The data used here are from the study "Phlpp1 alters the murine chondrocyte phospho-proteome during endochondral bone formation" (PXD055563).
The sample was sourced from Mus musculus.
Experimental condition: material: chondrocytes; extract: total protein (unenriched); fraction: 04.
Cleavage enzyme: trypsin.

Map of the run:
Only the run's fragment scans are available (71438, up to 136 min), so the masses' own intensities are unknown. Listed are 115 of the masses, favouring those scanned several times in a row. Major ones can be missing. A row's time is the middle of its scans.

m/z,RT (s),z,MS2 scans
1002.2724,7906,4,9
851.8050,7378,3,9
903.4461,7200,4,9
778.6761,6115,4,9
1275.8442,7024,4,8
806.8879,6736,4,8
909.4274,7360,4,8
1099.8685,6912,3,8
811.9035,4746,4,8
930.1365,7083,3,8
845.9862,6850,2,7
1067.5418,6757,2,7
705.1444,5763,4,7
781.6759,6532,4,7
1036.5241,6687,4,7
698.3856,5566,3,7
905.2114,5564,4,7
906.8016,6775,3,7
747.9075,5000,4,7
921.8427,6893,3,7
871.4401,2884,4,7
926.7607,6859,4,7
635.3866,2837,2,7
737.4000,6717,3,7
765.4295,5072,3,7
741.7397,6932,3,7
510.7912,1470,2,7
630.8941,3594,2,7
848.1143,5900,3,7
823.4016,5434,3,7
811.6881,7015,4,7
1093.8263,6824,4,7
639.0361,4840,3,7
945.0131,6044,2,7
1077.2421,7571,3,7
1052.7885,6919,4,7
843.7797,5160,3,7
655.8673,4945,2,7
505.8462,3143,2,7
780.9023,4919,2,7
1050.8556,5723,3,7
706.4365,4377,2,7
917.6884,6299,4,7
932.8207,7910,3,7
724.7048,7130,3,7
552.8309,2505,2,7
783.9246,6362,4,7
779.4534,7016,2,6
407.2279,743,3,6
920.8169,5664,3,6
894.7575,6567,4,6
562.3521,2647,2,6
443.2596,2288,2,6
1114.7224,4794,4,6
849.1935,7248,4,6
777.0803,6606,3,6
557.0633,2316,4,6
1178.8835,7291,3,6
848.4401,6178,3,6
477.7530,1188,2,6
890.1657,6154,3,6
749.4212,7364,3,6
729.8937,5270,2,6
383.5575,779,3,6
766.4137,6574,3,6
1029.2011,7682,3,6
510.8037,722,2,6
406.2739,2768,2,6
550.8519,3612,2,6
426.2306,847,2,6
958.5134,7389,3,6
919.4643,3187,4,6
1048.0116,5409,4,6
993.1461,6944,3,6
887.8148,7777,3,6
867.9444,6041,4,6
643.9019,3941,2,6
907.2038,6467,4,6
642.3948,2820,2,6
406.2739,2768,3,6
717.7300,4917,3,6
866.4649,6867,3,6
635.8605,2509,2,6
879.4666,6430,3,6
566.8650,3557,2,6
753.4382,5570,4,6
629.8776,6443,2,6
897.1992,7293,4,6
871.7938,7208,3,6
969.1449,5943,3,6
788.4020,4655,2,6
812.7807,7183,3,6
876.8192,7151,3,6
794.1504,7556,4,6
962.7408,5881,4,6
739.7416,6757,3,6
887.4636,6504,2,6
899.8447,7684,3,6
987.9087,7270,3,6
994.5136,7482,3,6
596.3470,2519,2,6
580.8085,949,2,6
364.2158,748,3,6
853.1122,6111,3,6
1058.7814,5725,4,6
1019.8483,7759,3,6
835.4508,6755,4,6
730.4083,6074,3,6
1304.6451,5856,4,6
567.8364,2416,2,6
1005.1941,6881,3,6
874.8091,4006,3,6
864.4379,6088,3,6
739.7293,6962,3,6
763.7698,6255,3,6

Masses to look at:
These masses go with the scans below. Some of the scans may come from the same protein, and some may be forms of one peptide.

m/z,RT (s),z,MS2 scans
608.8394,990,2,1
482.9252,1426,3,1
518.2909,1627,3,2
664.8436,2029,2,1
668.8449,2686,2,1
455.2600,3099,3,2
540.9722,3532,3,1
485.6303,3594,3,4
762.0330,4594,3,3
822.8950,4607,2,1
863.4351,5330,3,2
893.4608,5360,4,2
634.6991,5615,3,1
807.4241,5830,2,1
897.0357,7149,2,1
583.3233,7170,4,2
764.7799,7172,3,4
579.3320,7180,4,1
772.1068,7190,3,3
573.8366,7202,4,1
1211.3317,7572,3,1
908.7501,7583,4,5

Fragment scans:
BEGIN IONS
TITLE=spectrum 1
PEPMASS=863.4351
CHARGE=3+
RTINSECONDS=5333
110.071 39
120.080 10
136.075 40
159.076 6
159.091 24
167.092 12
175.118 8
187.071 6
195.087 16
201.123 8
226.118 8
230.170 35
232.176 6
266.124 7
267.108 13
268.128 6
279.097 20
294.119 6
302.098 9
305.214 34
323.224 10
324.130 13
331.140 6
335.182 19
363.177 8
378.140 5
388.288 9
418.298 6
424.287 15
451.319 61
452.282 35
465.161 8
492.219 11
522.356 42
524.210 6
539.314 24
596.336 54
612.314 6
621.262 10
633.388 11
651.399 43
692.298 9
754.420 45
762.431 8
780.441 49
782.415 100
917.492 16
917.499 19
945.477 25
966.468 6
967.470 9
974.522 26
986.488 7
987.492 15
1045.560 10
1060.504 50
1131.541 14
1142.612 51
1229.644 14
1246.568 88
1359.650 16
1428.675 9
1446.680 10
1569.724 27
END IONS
Peak identities:
y1 +K[TMTpro] 451.319
y2 +A 522.356
y3 +E 651.399
y4 +E 780.441
y5 +H 917.499
y6 +G 974.522
y7 +A 1045.560
y8 +P 1142.612
y9 +S 1229.644
b1 +[TMTpro]-F 452.282
b2 +S 539.314
b3 +G 596.336
b4 +W 782.415
b5 +Y 945.477
b6 +D 1060.504
b7 +A 1131.541
b8 +D 1246.568
b9 +L 1359.650
b10 +S 1446.680
y3-18 633.388
y4-18 762.431
b10-18 1428.675
a1 424.287
a4 754.420
internal DA-28 159.076
internal GH-28 167.092
internal DA 187.071
internal GH 195.087
internal LS 201.123
internal PAG 226.118
internal AGH 266.124
internal HE 267.108
internal YD 279.097
internal DAD 302.098
internal GHE 324.130
internal SGW 331.140
internal PAGH 363.177
internal YDAD 465.161
internal PAGHE 492.219
internal PAGHEE 621.262
imm H 110.071
imm F 120.080
imm Y 136.075
imm W 159.091
tag ion 305.214
Plausible peptides:
1. [TMTpro]-FSGWYDADLSPAGHEEAK[TMTpro]: 99%
Protein: Phosphoglycerate mutase 1 (Pgam1, Q9DBJ1)

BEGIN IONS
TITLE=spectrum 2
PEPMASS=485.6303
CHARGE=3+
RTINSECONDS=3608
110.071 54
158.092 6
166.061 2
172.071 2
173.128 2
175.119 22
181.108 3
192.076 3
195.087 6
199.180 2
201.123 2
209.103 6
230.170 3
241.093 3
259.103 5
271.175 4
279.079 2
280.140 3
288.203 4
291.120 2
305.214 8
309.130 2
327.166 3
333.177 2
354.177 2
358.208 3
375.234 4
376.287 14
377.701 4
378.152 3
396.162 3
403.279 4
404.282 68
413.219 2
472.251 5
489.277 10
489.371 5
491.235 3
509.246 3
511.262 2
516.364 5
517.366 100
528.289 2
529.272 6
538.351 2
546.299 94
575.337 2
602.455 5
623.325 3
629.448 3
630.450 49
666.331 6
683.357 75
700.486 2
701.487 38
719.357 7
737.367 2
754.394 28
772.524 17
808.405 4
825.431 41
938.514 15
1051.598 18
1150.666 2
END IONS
Peak identities:
y1 +R 175.119
y2 +L 288.203
y3 +S 375.234
y4 +N 489.277
y5 +G 546.299
y6 +H 683.357
y7 +A 754.394
y7(2+) 377.701
y8 +A 825.431
y8(2+) 413.219
y9 +I 938.514
y10 +L 1051.598
b1 +[TMTpro]-V 404.282
b2 +L 517.366
b3 +I 630.450
b4 +A 701.487
b5 +A 772.524
y1-17 158.092
y2-17 271.175
y3-17 358.208
y4-17 472.251
y5-18 528.289
y5-17 529.272
y6-17 666.331
y6-18(2+) 333.177
y7-17 737.367
y8-17 808.405
b9-18(2+) 575.337
a1 376.287
a2 489.371
a3 602.455
internal GN 172.071
internal SL-28 173.128
internal AH-28 181.108
internal HG 195.087
internal SL 201.123
internal AH 209.103
internal GNS-18 241.093
internal GNS 259.103
internal AAH 280.140
internal HGN 309.130
internal HGNS 396.162
imm H 110.071
tag ion 305.214
Plausible peptides:
1. [TMTpro]-VLIAAHGNSLR: 99%
Protein: Phosphoglycerate mutase 1 (Pgam1, Q9DBJ1) (or a close relative)

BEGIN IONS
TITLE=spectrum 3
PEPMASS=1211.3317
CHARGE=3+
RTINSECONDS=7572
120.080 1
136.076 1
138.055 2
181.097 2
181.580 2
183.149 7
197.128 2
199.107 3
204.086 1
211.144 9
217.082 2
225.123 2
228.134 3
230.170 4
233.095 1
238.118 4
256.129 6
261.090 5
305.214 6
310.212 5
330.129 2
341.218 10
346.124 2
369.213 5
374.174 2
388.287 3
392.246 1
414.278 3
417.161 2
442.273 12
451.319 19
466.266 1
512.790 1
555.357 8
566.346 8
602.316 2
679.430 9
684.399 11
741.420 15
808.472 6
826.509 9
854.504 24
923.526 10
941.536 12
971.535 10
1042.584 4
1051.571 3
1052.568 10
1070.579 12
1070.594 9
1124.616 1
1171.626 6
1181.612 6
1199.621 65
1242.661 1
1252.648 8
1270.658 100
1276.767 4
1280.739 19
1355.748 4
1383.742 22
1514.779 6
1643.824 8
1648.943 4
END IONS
Peak identities:
y1 +K[TMTpro] 451.319
y2 +D 566.346
y3 +L 679.430
y4 +E 808.472
y5 +Y 971.535
y8 +PIV 1280.739
y12 1648.943
b1 +[TMTpro]-H 442.273
b2 +L 555.357
b3 +E 684.399
b4 +G 741.420
b5 +L 854.504
b6 +S 941.536
b7 +E 1070.579
b8 +E 1199.621
b9 +A 1270.658
b10 +I 1383.742
b11 +M 1514.779
b12 +E 1643.824
b6-18 923.526
b7-18 1052.568
b8-18 1181.612
b9-18 1252.648
a1 414.278
a5 826.509
a7 1042.584
a8 1171.626
a9 1242.661
a10 1355.748
internal PT-18 181.097
internal LP-28 183.149
internal PT 199.107
internal LP 211.144
internal SE 217.082
internal LN 228.134
internal ME-28 233.095
internal PTG-18 238.118
internal PTG 256.129
internal ME 261.090
internal PIV 310.212
internal EEA 330.129
internal LNL 341.218
internal SEE 346.124
internal LPTG 369.213
internal IME 374.174
internal SEEA 417.161
internal PTGIP 466.266
internal PIVYE 602.316
imm Y 136.076
tag ion 305.214
Plausible peptides:
1. [TMTpro]-HLEGLSEEAIMELNLPTGIPIVYELDK[TMTpro]: 99%
Protein: Phosphoglycerate mutase 1 (Pgam1, Q9DBJ1)

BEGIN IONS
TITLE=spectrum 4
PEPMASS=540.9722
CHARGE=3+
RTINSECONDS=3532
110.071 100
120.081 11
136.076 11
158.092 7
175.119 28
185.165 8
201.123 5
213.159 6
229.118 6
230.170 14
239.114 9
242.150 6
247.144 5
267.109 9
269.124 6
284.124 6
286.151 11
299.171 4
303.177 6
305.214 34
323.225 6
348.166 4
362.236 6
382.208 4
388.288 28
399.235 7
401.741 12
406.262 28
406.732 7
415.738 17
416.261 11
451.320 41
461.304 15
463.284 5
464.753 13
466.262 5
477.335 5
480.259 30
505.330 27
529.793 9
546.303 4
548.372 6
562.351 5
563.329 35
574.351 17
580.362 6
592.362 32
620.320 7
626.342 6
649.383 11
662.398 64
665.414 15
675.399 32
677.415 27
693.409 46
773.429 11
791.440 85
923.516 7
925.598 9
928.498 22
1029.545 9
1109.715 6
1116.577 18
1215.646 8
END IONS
Peak identities:
y1 +R 175.119
y2 +Q 303.177
y3 +L 416.261
y4 +F 563.329
y5 +V 662.398
y6 +E 791.440
y7 +H 928.498
y7(2+) 464.753
y8 +T 1029.545
y9 +S 1116.577
y10 +V 1215.646
b1 +[TMTpro]-T 406.262
b2 +V 505.330
b3 +S 592.362
b4 +T 693.409
b5(2+) +H 415.738
b6(2+) +E 480.259
b7(2+) +V 529.793
y1-17 158.092
y2-17 286.151
y3-17 399.235
y4-17 546.303
y6-18 773.429
b3-18 574.351
b4-18 675.399
b5-18(2+) 406.732
a2 477.335
a4 665.414
internal EV-28 201.123
internal EV 229.118
internal TH 239.114
internal LQ 242.150
internal VF 247.144
internal HE 267.109
imm H 110.071
imm F 120.081
tag ion 305.214
Plausible peptides:
1. [TMTpro]-TVSTHEVFLQR: 99%
Protein: Sorting nexin-5 (Snx5, Q9D8U8)

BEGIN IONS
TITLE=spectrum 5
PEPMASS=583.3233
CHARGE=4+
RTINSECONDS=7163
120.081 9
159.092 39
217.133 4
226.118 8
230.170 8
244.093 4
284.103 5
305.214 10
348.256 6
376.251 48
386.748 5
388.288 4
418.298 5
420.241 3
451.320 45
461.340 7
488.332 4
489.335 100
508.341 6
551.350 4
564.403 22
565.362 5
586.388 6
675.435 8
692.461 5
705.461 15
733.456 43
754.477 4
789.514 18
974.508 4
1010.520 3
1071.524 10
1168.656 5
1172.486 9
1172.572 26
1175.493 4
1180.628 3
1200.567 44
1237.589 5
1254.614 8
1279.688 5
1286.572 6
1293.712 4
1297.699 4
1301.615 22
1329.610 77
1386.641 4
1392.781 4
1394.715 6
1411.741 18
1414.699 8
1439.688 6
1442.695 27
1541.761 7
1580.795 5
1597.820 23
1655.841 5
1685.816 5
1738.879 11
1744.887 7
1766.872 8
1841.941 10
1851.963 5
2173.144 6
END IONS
Peak identities:
y1 +K[TMTpro] 451.320
y2 +I 564.403
y3 +Q 692.461
y4 +P 789.514
y7 +E[Cation:Ca]IV 1168.656
y8 +E 1297.699
y9 +N 1411.741
y10 +W 1597.820
y11 +F 1744.887
y12 +P 1841.941
b1 +[TMTpro]-A 376.251
b2 +L 489.335
b3 +P 586.388
b4 +F 733.456
b8 1329.610
b9 +I 1442.695
b10 +V 1541.761
b12 +PQ 1766.872
y3-17 675.435
y4-17(2+) 386.748
y8-18 1279.688
y9-17 1394.715
y10-17 1580.795
a1 348.256
a2 461.340
a4 705.461
a8 1301.615
a9 1414.699
a12 1738.879
internal PQ 226.118
internal NE 244.093
imm F 120.081
imm W 159.092
tag ion 305.214
Plausible peptides:
1. [TMTpro]-ALPFWNEEIVPQIK[TMTpro] and a calcium ion in place of two protons (+37.947 Da), position not fixed by the fragments: 90%
Protein: Phosphoglycerate mutase 1 (Pgam1, Q9DBJ1)

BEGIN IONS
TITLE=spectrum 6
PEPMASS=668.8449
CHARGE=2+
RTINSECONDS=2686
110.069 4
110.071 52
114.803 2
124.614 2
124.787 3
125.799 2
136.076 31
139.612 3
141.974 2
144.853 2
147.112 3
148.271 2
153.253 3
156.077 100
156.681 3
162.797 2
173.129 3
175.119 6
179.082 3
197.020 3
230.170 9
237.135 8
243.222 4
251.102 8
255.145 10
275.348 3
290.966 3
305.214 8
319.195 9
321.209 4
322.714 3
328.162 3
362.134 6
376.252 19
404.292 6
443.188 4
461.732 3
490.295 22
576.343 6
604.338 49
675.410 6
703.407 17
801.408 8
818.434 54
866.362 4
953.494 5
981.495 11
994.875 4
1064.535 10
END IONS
Peak identities:
y1 +H 156.077
y2 +V 255.145
b1 +[TMTpro]-A 376.252
b2 +N 490.295
b3 +N 604.338
b4 +V 703.407
b5 +D 818.434
b6 +Y 981.495
y2-18 237.135
b5-17 801.408
b7-18 1064.535
a3 576.343
a4 675.410
internal NNV 328.162
internal NNVD 443.188
imm H 110.071
imm Y 136.076
tag ion 305.214
Plausible peptides:
1. [TMTpro]-ANNVDYTVH: 99%
Protein: Tripeptidyl-peptidase 2 (Tpp2, Q64514)

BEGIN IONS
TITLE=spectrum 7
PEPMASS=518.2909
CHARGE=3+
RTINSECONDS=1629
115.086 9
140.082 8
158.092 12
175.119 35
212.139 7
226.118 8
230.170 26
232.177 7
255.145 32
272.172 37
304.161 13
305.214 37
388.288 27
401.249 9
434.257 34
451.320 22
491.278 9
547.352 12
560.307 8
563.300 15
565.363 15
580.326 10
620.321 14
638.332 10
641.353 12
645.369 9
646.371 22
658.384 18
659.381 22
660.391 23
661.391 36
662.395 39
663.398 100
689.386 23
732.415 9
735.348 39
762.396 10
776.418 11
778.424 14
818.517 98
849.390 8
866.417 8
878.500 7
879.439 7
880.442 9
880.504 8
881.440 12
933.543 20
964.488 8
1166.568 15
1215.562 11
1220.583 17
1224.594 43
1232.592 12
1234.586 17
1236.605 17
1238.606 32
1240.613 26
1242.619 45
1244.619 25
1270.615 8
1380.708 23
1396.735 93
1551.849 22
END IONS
Peak identities:
y1 +R 175.119
y2 +P 272.172
y4 +NK[TMTpro] 818.517
y5 +N[Deamidated] 933.543
y7(2+) +GE 560.307
b1 +[TMTpro]-E 434.257
b2 +G 491.278
b3 +E 620.321
b4 +N[Deamidated] 735.348
b5 +N 849.390
b6(2+) +K[TMTpro] 641.353
y1-17 158.092
y2-17 255.145
y4-17(2+) 401.249
tag ion 305.214
Plausible peptides:
1. [TMTpro]-EGEN[Deamidated]NK[TMTpro]PR: 99%
Protein: Chromobox protein homolog 5 (Cbx5, Q61686)

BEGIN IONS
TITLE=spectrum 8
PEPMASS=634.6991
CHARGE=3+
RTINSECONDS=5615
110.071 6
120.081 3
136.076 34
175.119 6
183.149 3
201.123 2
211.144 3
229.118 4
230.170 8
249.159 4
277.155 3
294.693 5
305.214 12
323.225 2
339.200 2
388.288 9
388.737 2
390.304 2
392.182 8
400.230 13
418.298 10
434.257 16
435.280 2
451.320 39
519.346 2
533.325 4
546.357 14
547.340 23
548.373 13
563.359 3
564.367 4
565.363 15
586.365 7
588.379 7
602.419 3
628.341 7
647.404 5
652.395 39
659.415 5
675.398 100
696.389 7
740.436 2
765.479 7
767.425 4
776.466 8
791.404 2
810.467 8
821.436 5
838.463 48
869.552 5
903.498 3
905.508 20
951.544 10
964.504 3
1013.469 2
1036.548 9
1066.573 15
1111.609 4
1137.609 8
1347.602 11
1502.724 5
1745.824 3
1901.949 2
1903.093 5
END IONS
Peak identities:
y1 +K[TMTpro] 451.320
y2 +N 565.363
y3 +S 652.395
y4 +I 765.479
b1 +[TMTpro]-E 434.257
b2 +L 547.340
b3 +Q 675.398
b4 +Y 838.463
b5 +I 951.544
b6 +D 1066.573
b7 +A 1137.609
b4-17 821.436
a2 519.346
a3 647.404
a4 810.467
internal IS 201.123
internal ID 229.118
internal YI-28 249.159
internal YI 277.155
internal YID 392.182
imm Y 136.076
tag ion 305.214
Plausible peptides:
1. [TMTpro]-ELQYIDAISNK[TMTpro]: 99%
Protein: BAR/IMD domain-containing adapter protein 2 (Baiap2, Q8BKX1)

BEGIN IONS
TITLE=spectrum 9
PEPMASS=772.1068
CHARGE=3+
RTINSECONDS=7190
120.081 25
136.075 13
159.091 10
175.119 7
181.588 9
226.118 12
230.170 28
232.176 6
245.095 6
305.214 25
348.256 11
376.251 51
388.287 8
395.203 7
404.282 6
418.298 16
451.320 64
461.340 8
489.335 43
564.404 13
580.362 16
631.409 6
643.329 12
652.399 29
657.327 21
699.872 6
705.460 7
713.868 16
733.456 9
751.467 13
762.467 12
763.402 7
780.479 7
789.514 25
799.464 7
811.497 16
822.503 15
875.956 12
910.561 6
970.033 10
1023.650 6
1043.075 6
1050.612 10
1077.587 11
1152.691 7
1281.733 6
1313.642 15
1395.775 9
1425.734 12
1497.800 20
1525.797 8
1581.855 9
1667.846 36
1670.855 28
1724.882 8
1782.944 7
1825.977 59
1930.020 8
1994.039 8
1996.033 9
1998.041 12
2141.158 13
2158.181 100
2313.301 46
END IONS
Against scan 5, the neutral mass is about 15.97 Da lighter. Recurring here: scan 5's b1, b2, b4, y1, y2 and y4. Shifted by that mass: scan 5's b8 to 1313.642, b10 to 1525.797, y7 to 1152.691, y8 to 1281.733, y9 to 1395.775.
Peak identities:
y1 +K[TMTpro] 451.320
y2 +I 564.404
y4 +PQ 789.514
y7 +E[Cation:Na]IV 1152.691
y8 +E 1281.733
y9 +N 1395.775
y10 +W 1581.855
y12 +PF 1825.977
y13(2+) +L 970.033
b1 +[TMTpro]-A 376.251
b2 +L 489.335
b4 +PF 733.456
b8 1313.642
b10 +IV 1525.797
a1 348.256
a2 461.340
a4 705.460
a10 1497.800
imm F 120.081
imm W 159.091
tag ion 305.214
Plausible peptides:
1. [TMTpro]-ALPFWNEEIVPQIK[TMTpro] with a sodium ion in place of a proton (+21.982 Da); the site is not settled: 90%
Protein: Phosphoglycerate mutase 1 (Pgam1, Q9DBJ1)

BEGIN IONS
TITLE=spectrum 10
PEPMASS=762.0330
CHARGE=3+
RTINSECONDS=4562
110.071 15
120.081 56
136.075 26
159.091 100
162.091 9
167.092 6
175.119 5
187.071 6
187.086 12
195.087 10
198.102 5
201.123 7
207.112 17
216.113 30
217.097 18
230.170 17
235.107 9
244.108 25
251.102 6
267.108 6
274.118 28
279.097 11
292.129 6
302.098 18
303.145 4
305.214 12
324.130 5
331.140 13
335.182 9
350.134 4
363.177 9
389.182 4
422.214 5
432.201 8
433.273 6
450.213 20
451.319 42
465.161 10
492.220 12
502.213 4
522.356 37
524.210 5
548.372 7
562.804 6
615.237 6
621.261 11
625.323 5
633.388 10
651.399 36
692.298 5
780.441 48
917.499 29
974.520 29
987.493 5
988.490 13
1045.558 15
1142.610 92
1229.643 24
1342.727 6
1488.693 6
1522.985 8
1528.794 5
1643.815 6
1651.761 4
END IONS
Compared with scan 1, the neutral mass is about 304.21 Da lighter. Recurring here: that scan's y2, y3, y4, y5, y6, y7, y8 and y9. Moved by the same mass: that scan's b2 to 235.107, b3 to 292.129.
Peak identities:
y1 +K[TMTpro] 451.319
y2 +A 522.356
y3 +E 651.399
y4 +E 780.441
y5 +H 917.499
y6 +G 974.520
y7 +A 1045.558
y8 +P 1142.610
y9 +S 1229.643
y10 +L 1342.727
y12 +AD 1528.794
y13 +D 1643.815
b2 +FS 235.107
b3 +G 292.129
y3-18 633.388
y8-18(2+) 562.804
b2-18 217.097
b3-18 274.118
a2 207.112
internal GH-28 167.092
internal DA 187.071
internal GH 195.087
internal LS 201.123
internal GW-28 216.113
internal GW 244.108
internal YD-28 251.102
internal HE 267.108
internal YD 279.097
internal DAD 302.098
internal GHE 324.130
internal SGW 331.140
internal YDA 350.134
internal PAGH 363.177
internal YDAD 465.161
internal PAGHE 492.220
internal PAGHEE 621.261
imm H 110.071
imm F 120.081
imm Y 136.075
imm W 159.091
tag ion 305.214
Plausible peptides:
1. FSGWYDADLSPAGHEEAK[TMTpro]: 99%
Protein: Phosphoglycerate mutase 1 (Pgam1, Q9DBJ1)

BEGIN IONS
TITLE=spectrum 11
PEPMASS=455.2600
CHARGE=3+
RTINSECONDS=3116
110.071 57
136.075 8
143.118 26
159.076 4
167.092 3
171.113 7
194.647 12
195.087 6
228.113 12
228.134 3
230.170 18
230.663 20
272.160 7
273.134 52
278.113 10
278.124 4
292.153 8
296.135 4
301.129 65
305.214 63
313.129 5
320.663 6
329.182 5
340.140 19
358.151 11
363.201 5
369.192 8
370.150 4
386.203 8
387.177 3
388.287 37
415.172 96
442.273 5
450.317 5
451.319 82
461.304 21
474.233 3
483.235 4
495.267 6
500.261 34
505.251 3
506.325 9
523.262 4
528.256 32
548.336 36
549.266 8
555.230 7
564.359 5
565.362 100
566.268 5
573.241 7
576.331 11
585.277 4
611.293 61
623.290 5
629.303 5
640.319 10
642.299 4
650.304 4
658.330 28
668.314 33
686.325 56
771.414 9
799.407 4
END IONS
Peak identities:
y1 +K[TMTpro] 451.319
y2 +N 565.362
b2 +HY 301.129
b3 +G 358.151
b4 +G 415.172
b5 +L 528.256
b6 +T 629.303
b7 +G 686.325
b8 +L 799.407
y2-17 548.336
b3-18 340.140
b6-18 611.293
b7-18 668.314
a2 273.134
a4 387.177
a5 500.261
a7 658.330
a8 771.414
internal GL-28 143.118
internal TG 159.076
internal GL 171.113
internal LN 228.134
internal GLT 272.160
internal YGG 278.113
internal GGLT 329.182
internal TGLN 386.203
imm H 110.071
imm Y 136.075
tag ion 305.214
Plausible peptides:
1. HYGGLTGLNK[TMTpro]: 99%
Protein: Phosphoglycerate mutase 1 (Pgam1, Q9DBJ1) (or a close relative)

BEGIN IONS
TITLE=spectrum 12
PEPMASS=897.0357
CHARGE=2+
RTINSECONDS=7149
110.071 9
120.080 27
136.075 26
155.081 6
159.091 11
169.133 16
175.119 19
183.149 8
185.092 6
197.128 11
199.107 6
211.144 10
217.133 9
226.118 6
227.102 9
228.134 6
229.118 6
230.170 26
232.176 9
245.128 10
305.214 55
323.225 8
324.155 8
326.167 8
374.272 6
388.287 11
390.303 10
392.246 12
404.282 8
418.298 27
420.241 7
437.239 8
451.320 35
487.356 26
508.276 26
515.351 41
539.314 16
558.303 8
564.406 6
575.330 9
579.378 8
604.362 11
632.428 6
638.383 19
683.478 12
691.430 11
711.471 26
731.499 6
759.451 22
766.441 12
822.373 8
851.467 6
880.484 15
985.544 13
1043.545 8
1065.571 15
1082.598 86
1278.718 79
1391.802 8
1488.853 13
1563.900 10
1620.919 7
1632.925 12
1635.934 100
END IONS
Peak identities:
y1 +R 175.119
y5 575.330
y7 +LA 759.451
y9 +PE 985.544
y10 +P 1082.598
y12 +PV 1278.718
y13 +L 1391.802
b2 +[TMTpro]-PL 515.351
b4 +PV 711.471
y5-17 558.303
y10-17 1065.571
a1 374.272
a2 487.356
a4 683.478
internal PPE 324.155
internal PPEL 437.239
internal PPELA 508.276
imm F 120.080
tag ion 305.214
Plausible peptides:
1. [TMTpro]-PLPVPPELAPFVGR: 99%
Protein: BAR/IMD domain-containing adapter protein 2 (Baiap2, Q8BKX1)

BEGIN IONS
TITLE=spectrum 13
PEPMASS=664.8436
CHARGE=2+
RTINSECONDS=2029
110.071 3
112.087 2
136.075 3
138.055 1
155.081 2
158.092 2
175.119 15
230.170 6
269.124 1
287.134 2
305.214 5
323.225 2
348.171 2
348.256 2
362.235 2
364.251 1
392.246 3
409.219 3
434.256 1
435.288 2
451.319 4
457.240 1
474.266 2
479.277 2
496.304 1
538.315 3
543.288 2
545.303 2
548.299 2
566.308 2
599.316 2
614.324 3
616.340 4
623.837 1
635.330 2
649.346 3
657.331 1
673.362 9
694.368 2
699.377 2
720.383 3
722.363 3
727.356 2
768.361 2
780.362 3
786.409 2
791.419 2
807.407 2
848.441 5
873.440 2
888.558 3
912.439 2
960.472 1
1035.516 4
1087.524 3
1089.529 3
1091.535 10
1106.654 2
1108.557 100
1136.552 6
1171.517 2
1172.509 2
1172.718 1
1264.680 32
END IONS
Peak identities:
y1 +R 175.119
y4 +GLE 474.266
y5 +A 545.303
y6 +A 616.340
b1 +[TMTpro]-S 392.246
b2 +S 479.277
b3 +S 566.308
b7 912.439
y1-17 158.092
y2-17 287.134
y4-17 457.240
y6-17 599.316
y7-64 699.377
y8-64 786.409
y9-64 873.440
b3-18 548.299
b4-64 649.346
b5-64 720.383
b6-64 791.419
b7-64 848.441
b9-18 1136.552
a1 364.251
a3 538.315
imm R-17 112.087
tag ion 305.214
Plausible peptides:
1. [TMTpro]-SSSM[Oxidation]AAGLER: 99%
Protein: BAR/IMD domain-containing adapter protein 2 (Baiap2, Q8BKX1)

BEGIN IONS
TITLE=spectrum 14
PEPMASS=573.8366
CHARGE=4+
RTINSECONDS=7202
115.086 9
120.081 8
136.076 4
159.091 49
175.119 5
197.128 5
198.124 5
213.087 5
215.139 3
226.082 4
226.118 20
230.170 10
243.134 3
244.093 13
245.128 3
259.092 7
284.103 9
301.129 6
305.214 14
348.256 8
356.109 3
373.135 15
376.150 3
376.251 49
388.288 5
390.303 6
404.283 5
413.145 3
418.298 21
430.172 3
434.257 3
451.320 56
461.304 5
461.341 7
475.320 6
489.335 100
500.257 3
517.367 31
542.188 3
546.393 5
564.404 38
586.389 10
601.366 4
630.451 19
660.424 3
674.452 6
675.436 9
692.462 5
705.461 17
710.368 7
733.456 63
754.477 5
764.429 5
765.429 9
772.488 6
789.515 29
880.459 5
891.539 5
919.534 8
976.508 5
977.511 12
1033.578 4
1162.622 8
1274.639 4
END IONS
Compared with scan 9, this peptide measures about 21.98 Da lighter. Shared peaks include scan 9's b1, b2, b4, y1, y2 and y4.
Peak identities:
y1 +K[TMTpro] 451.320
y2 +I 564.404
y3 +Q 692.462
y4 +P 789.515
b1 +[TMTpro]-A 376.251
b2 +L 489.335
b3 +P 586.389
b4 +F 733.456
b5 +W 919.534
b6 +N 1033.578
b7 +E 1162.622
y2-18 546.393
y3-18 674.452
y3-17 675.436
y4-17 772.488
b8-17 1274.639
a1 348.256
a2 461.341
a4 705.461
a5 891.539
internal VP 197.128
internal PQ-28 198.124
internal EI-28 215.139
internal NE-18 226.082
internal PQ 226.118
internal EI 243.134
internal NE 244.093
internal PF 245.128
internal EE 259.092
internal WN 301.129
internal NEE 373.135
internal WNE 430.172
imm F 120.081
imm W 159.091
tag ion 305.214
Plausible peptides:
1. [TMTpro]-ALPFWNEEIVPQIK[TMTpro]: 99%
Protein: Phosphoglycerate mutase 1 (Pgam1, Q9DBJ1)

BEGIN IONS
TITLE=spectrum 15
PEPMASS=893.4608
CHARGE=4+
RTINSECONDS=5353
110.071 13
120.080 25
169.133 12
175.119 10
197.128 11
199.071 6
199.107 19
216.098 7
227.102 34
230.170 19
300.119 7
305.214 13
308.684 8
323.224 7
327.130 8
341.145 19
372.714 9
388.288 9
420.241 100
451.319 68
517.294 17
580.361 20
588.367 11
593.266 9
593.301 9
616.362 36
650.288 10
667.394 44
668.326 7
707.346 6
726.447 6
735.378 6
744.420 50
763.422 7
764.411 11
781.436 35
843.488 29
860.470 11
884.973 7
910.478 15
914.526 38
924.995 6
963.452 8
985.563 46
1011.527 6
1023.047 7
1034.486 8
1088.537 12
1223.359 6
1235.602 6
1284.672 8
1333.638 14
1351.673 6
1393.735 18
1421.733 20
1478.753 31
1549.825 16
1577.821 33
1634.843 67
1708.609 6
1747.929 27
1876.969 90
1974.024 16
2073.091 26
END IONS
Peak identities:
y1 +K[TMTpro] 451.319
y2 +E 580.361
y3 +S 667.394
y4 +N 781.436
y5 +E 910.478
y6 +T 1011.527
y9 +PEN 1351.673
b1 +[TMTpro]-D 420.241
b2 +P 517.294
b3 +V 616.362
b4 +Q 744.420
b5 +V 843.488
b6 +A 914.526
b7 +A 985.563
b10 +PSD 1284.672
b11 +H 1421.733
b12 +G 1478.753
b13 +V 1577.821
b14 +G 1634.843
b15 +I 1747.929
b16 +E 1876.969
b17 +P 1974.024
b18 +V 2073.091
y4-18 763.422
y4-17 764.411
a3 588.367
a11 1393.735
a13 1549.825
internal PV-28 169.133
internal PV 197.128
internal EP-28 199.107
internal NT 216.098
internal EP 227.102
internal PSD 300.119
internal PEN 341.145
internal PSDHGV 593.266
imm H 110.071
imm F 120.080
tag ion 305.214
Plausible peptides:
1. [TMTpro]-DPVQVAAPSDHGVGIEPVFPENTENSEK[TMTpro]: 99%
Protein: Tripeptidyl-peptidase 2 (Tpp2, Q64514)

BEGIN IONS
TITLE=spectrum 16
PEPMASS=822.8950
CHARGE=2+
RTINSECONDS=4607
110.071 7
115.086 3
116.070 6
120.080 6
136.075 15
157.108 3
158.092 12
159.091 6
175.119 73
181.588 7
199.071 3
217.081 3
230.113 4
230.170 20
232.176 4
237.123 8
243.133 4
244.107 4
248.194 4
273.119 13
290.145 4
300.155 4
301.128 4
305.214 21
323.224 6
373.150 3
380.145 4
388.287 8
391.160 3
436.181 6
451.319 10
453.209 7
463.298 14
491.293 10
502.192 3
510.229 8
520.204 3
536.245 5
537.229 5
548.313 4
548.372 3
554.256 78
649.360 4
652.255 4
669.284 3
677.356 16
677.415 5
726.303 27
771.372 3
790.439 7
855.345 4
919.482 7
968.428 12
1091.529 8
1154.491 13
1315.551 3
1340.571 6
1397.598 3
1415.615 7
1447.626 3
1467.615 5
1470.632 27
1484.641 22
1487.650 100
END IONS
Peak identities:
y1 +R 175.119
y2 +D 290.145
y3 +Y 453.209
y4 +T 554.256
y5 +D 669.284
y6 +G 726.303
y7 +E 855.345
y8 +L 968.428
y10 +GE 1154.491
b1 +[TMTpro]-W 491.293
b2 +G 548.313
b3 +E 677.356
b4 +L 790.439
b5 +E 919.482
b7 +GD 1091.529
y1-18 157.108
y1-17 158.092
y2-17 273.119
y3-17 436.181
y4-18 536.245
y4-17 537.229
y5-17 652.255
a1 463.298
a3 649.360
internal DT-18 199.071
internal DT 217.081
internal EL 243.133
internal GEL 300.155
internal DTY 380.145
imm Y 136.075
imm W 159.091
tag ion 305.214
Plausible peptides:
1. [TMTpro]-WGELEGDTYDR: 99%
Protein: 5-cytosine rRNA methyltransferase NSUN4 (Nsun4, Q9CZ57)

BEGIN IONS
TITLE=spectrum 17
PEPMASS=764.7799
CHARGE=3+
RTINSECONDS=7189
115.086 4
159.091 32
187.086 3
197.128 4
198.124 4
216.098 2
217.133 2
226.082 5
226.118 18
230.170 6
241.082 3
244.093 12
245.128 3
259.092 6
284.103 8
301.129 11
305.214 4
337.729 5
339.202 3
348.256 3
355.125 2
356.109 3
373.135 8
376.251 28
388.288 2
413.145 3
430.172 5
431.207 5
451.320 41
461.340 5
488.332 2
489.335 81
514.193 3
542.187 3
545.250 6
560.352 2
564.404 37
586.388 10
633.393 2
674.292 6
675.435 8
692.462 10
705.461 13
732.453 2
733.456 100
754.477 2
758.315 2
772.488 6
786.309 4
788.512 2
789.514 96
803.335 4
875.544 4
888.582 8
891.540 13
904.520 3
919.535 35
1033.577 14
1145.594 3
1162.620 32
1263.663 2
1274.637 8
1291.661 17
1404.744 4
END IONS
Same neutral mass as scan 14, at another charge and at about the same time. Recurring here: scan 14's b4, b5, b6, b7, y1, y2, y3 and y4.
Peak identities:
y1 +K[TMTpro] 451.320
y2 +I 564.404
y3 +Q 692.462
y4 +P 789.514
y5 +V 888.582
b1 +[TMTpro]-A 376.251
b2 +L 489.335
b3 +P 586.388
b4 +F 733.456
b5 +W 919.535
b6 +N 1033.577
b7 +E 1162.620
b8 +E 1291.661
b9 +I 1404.744
y3-17 675.435
y4-17 772.488
b7-17 1145.594
b8-17 1274.637
a1 348.256
a2 461.340
a4 705.461
a5 891.540
a8 1263.663
internal VP 197.128
internal PQ-28 198.124
internal NE-28 216.098
internal PF-28 217.133
internal NE-18 226.082
internal PQ 226.118
internal EE-18 241.082
internal NE 244.093
internal PF 245.128
internal EE 259.092
internal WN 301.129
internal PQI 339.202
internal NEE-18 355.125
internal NEE 373.135
internal WNE 430.172
internal PFW 431.207
internal PFWN 545.250
internal PFWNE 674.292
internal PFWNEE 803.335
imm W 159.091
tag ion 305.214
Plausible peptides:
1. [TMTpro]-ALPFWNEEIVPQIK[TMTpro]: 99%
Protein: Phosphoglycerate mutase 1 (Pgam1, Q9DBJ1)

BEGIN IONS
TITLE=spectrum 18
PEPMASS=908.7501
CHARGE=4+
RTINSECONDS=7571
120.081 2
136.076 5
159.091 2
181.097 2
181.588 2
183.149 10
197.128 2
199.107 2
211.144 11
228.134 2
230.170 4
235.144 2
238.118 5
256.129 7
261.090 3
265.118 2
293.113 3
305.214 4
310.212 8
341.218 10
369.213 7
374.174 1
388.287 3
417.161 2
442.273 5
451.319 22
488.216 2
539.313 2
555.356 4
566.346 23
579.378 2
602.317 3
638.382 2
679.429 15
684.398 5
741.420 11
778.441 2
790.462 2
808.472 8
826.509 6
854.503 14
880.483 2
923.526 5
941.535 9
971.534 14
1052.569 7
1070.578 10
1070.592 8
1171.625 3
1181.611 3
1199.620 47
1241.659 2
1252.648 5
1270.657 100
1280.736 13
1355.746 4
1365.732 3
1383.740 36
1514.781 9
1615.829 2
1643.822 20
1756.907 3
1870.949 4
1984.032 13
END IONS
The same neutral mass as scan 3, at another charge and at about the same time. Shared peaks include that scan's b11, b12, y1, y2, y3, y4, y5 and y8.
Peak identities:
y1 +K[TMTpro] 451.319
y2 +D 566.346
y3 +L 679.429
y4 +E 808.472
y5 +Y 971.534
y8 +PIV 1280.736
b1 +[TMTpro]-H 442.273
b2 +L 555.356
b3 +E 684.398
b4 +G 741.420
b5 +L 854.503
b6 +S 941.535
b7 +E 1070.578
b8 +E 1199.620
b9 +A 1270.657
b10 +I 1383.740
b11 +M 1514.781
b12 +E 1643.822
b13 +L 1756.907
b14 +N 1870.949
b15 +L 1984.032
y4-18 790.462
b6-18 923.526
b7-18 1052.569
b8-18 1181.611
b9-18 1252.648
b10-18 1365.732
a5 826.509
a8 1171.625
a10 1355.746
a12 1615.829
internal PT-18 181.097
internal LP-28 183.149
internal PT 199.107
internal LP 211.144
internal LN 228.134
internal PTG-18 238.118
internal PTG 256.129
internal ME 261.090
internal YE-28 265.118
internal YE 293.113
internal PIV 310.212
internal LNL 341.218
internal LPTG 369.213
internal IME 374.174
internal SEEA 417.161
internal MELN 488.216
internal PIVYE 602.317
imm Y 136.076
tag ion 305.214
Plausible peptides:
1. [TMTpro]-HLEGLSEEAIMELNLPTGIPIVYELDK[TMTpro]: 99%
Protein: Phosphoglycerate mutase 1 (Pgam1, Q9DBJ1)

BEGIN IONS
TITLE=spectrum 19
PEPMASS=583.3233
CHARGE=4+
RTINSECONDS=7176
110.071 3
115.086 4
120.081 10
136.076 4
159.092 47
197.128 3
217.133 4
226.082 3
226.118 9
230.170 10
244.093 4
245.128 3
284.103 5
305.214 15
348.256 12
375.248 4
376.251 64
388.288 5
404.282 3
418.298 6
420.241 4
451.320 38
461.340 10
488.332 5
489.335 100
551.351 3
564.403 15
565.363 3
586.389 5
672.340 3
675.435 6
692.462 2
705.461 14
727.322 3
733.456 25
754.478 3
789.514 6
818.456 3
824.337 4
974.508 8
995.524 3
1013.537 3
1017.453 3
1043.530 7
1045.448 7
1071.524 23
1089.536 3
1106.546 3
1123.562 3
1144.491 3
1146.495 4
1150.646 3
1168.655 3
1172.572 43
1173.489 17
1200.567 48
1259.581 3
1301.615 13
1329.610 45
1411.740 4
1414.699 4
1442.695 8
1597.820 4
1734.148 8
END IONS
The same precursor as scan 5 and at about the same time. A modification may sit on another residue here, which would move the fragments between the two sites. Shared peaks include scan 5's b8, b9, y1, y2, y3, y4, y9 and y10.
Peak identities:
y1 +K[TMTpro] 451.320
y2 +I 564.403
y3 +Q 692.462
y4 +P 789.514
y9 1411.740
y10 +W 1597.820
b1 +[TMTpro]-A 376.251
b2 +L 489.335
b3 +P 586.389
b4 +F 733.456
b7 +WNE[Cation:Ca] 1200.567
b8 +E 1329.610
b9 +I 1442.695
y3-17 675.435
a1 348.256
a2 461.340
a4 705.461
a7 1172.572
a8 1301.615
a9 1414.699
internal VP 197.128
internal PF-28 217.133
internal PQ 226.118
internal PF 245.128
imm F 120.081
imm W 159.092
tag ion 305.214
Plausible peptides:
1. [TMTpro]-ALPFWNEEIVPQIK[TMTpro] plus a calcium ion in place of two protons (+37.947 Da), site not determined: 90%
Protein: Phosphoglycerate mutase 1 (Pgam1, Q9DBJ1)

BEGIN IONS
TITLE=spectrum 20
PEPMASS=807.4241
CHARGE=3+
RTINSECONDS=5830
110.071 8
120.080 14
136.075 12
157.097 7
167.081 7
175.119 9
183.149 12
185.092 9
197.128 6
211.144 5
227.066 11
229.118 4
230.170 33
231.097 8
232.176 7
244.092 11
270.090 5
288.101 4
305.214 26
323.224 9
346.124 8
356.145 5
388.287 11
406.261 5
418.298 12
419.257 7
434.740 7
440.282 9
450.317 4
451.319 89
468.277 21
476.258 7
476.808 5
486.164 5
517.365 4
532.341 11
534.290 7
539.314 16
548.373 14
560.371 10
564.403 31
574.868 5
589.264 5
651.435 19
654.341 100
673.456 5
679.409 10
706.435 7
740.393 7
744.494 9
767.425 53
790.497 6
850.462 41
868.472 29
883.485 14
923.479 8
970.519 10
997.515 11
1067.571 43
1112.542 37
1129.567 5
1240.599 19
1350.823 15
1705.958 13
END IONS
Peak identities:
y1 +K[TMTpro] 451.319
y2 +L 564.403
y3 +S 651.435
y5 +CE 883.485
y6 +S 970.519
y7 +P 1067.571
y7(2+) 534.290
b1 +[TMTpro]-Y 468.277
b2 +A 539.314
b3 +D 654.341
b4 +L 767.425
b5 +T 868.472
b6 +E 997.515
b7 +D 1112.542
b8 +Q 1240.599
b5-18 850.462
a1 440.282
internal PS-28 157.097
internal PS-18 167.081
internal LP-28 183.149
internal PS 185.092
internal LP 211.144
internal DL 229.118
internal TE 231.097
internal DQ 244.092
internal PSC-18 270.090
internal PSC 288.101
internal TED 346.124
imm Y 136.075
tag ion 305.214
Plausible peptides:
1. [TMTpro]-YADLTEDQLPSCESLK[TMTpro]: 99%
Protein: Phosphoglycerate mutase 1 (Pgam1, Q9DBJ1)

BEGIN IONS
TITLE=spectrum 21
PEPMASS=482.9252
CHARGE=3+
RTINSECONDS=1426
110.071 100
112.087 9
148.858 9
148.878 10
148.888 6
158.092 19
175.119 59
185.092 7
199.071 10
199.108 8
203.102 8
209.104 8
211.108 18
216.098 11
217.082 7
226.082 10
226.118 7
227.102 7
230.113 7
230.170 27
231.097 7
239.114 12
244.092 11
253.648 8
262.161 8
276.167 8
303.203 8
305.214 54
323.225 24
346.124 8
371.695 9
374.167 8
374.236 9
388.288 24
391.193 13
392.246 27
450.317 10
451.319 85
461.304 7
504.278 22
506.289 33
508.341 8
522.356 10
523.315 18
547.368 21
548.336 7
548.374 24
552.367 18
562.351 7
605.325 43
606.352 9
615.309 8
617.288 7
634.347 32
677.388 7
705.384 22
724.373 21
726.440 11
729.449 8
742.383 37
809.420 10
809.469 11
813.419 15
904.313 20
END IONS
Peak identities:
y1 +R 175.119
y3 +SE 391.193
y4 +L 504.278
y5 +T 605.325
y6 +H 742.383
y6(2+) 371.695
y7 +A 813.419
b1 +[TMTpro]-S 392.246
b2 +N 506.289
b3 +Q 634.347
b4 +A 705.384
y1-17 158.092
y3-17 374.167
y6-18 724.373
a3 606.352
a4 677.388
internal SE-18 199.071
internal AH 209.104
internal SE 217.082
internal HT 239.114
imm H 110.071
imm R-17 112.087
tag ion 305.214
Plausible peptides:
1. [TMTpro]-SNQAHTLSER: 99%
Protein: Inhibitor of Bruton tyrosine kinase (Ibtk, Q6ZPR6)

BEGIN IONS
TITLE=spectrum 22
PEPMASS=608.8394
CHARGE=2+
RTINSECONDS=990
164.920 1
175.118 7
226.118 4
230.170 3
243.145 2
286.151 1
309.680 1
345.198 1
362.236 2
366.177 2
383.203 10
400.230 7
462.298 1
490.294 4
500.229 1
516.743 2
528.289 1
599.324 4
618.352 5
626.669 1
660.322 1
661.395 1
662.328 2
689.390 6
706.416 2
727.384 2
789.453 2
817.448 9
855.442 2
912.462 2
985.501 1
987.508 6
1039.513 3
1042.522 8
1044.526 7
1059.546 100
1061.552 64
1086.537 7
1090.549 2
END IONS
Peak identities:
y1 +R 175.118
y3 +PQ 400.230
y4 +Q 528.289
y5 +A 599.324
y6 +Q 727.384
y7 +Q 855.442
b1 +[TMTpro]-G 362.236
b2 +Q 490.294
b3 +Q 618.352
b4 +A 689.390
b5 +Q 817.448
y2-17 286.151
y3-17 383.203
a2 462.298
a4 661.395
a5 789.453
Plausible peptides:
1. [TMTpro]-GQQAQPQR: 99%
Protein: Pleckstrin homology domain-containing family A member 7 (Plekha7, Q3UIL6)

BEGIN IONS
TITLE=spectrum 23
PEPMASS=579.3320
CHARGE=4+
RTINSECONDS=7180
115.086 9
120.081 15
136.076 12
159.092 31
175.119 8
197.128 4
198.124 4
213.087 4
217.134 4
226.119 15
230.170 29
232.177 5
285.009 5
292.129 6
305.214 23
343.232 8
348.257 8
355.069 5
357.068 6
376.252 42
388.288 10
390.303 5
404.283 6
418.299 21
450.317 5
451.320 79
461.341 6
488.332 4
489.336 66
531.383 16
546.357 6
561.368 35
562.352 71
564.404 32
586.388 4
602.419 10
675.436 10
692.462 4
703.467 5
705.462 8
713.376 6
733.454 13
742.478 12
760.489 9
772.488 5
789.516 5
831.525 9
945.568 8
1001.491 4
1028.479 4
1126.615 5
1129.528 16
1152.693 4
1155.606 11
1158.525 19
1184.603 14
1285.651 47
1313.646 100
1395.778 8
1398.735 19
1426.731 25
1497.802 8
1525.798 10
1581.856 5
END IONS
Same neutral mass as scan 9, in a different charge state and at about the same time. A modification may sit on another residue here, which would move the fragments between the two sites. The peaks in common include that scan's b4, b8, b10, y1, y2, y4, y9 and y10.
Peak identities:
y1 +K[TMTpro] 451.320
y2 +I 564.404
y3 +Q 692.462
y4 +P 789.516
y9 1395.778
y10 +W 1581.856
b1 +[TMTpro]-A 376.252
b2 +L 489.336
b3 +P 586.388
b4 +F 733.454
b7 +WNE[Cation:Na] 1184.603
b8 +E 1313.646
b9 +I 1426.731
b10 +V 1525.798
y3-17 675.436
y4-17 772.488
a1 348.257
a2 461.341
a4 705.462
a8 1285.651
a9 1398.735
a10 1497.802
internal VP 197.128
internal PQ-28 198.124
internal PQ 226.119
imm F 120.081
imm W 159.092
tag ion 305.214
Plausible peptides:
1. [TMTpro]-ALPFWNEEIVPQIK[TMTpro] with a sodium ion in place of a proton (+21.982 Da); the site is not settled: 90%
Protein: Phosphoglycerate mutase 1 (Pgam1, Q9DBJ1)

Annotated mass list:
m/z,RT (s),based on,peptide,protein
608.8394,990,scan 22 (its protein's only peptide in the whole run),[TMTpro]-GQQAQPQR,Plekha7 (rests on one peptide)
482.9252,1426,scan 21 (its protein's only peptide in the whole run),[TMTpro]-SNQAHTLSER,Ibtk (rests on one peptide)
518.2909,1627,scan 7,[TMTpro]-EGEN[Deamidated]NK[TMTpro]PR,Cbx5
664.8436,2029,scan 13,[TMTpro]-SSSM[Oxidation]AAGLER,Baiap2
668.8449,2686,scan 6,[TMTpro]-ANNVDYTVH,Tpp2
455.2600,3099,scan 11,HYGGLTGLNK[TMTpro],Pgam1 (or a close relative)
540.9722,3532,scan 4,[TMTpro]-TVSTHEVFLQR,Snx5
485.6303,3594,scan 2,[TMTpro]-VLIAAHGNSLR,Pgam1 (or a close relative)
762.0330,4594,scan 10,FSGWYDADLSPAGHEEAK[TMTpro],Pgam1
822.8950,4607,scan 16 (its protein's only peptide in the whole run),[TMTpro]-WGELEGDTYDR,Nsun4 (rests on one peptide)
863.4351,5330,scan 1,[TMTpro]-FSGWYDADLSPAGHEEAK[TMTpro],Pgam1
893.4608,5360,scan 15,[TMTpro]-DPVQVAAPSDHGVGIEPVFPENTENSEK[TMTpro],Tpp2
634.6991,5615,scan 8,[TMTpro]-ELQYIDAISNK[TMTpro],Baiap2
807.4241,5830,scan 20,[TMTpro]-YADLTEDQLPSCESLK[TMTpro],Pgam1
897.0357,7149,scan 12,[TMTpro]-PLPVPPELAPFVGR,Baiap2
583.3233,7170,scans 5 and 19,[TMTpro]-ALPFWNEEIVPQIK[TMTpro] with a calcium ion in place of two protons (+37.947 Da); the site is not settled,Pgam1
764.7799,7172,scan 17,[TMTpro]-ALPFWNEEIVPQIK[TMTpro],Pgam1
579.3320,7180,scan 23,"[TMTpro]-ALPFWNEEIVPQIK[TMTpro] plus a sodium ion in place of a proton (+21.982 Da), site not determined",Pgam1
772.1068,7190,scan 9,"[TMTpro]-ALPFWNEEIVPQIK[TMTpro] plus a sodium ion in place of a proton (+21.982 Da), site not determined",Pgam1
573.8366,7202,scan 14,[TMTpro]-ALPFWNEEIVPQIK[TMTpro],Pgam1
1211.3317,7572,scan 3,[TMTpro]-HLEGLSEEAIMELNLPTGIPIVYELDK[TMTpro],Pgam1
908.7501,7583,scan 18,[TMTpro]-HLEGLSEEAIMELNLPTGIPIVYELDK[TMTpro],Pgam1

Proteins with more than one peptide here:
- Scans 1, 2, 3, 5, 9, 10, 11, 14, 17, 18, 19, 20 and 23: 6 peptides of Phosphoglycerate mutase 1 (Pgam1, Q9DBJ1). These scans cover residues 22-39, 91-100, 142-157, 163-176, 181-191 and 196-222 of its 254 residues. 2 of the peptides could also come from a close relative.
- Scans 6 and 15: 2 peptides of Tripeptidyl-peptidase 2 (Tpp2, Q64514). These scans cover residues 468-476 and 537-564 of its 1262 residues.
- Scans 8, 12 and 13: 3 peptides of BAR/IMD domain-containing adapter protein 2 (Baiap2, Q8BKX1). These scans cover residues 161-171, 277-290 and 365-374 of its 535 residues.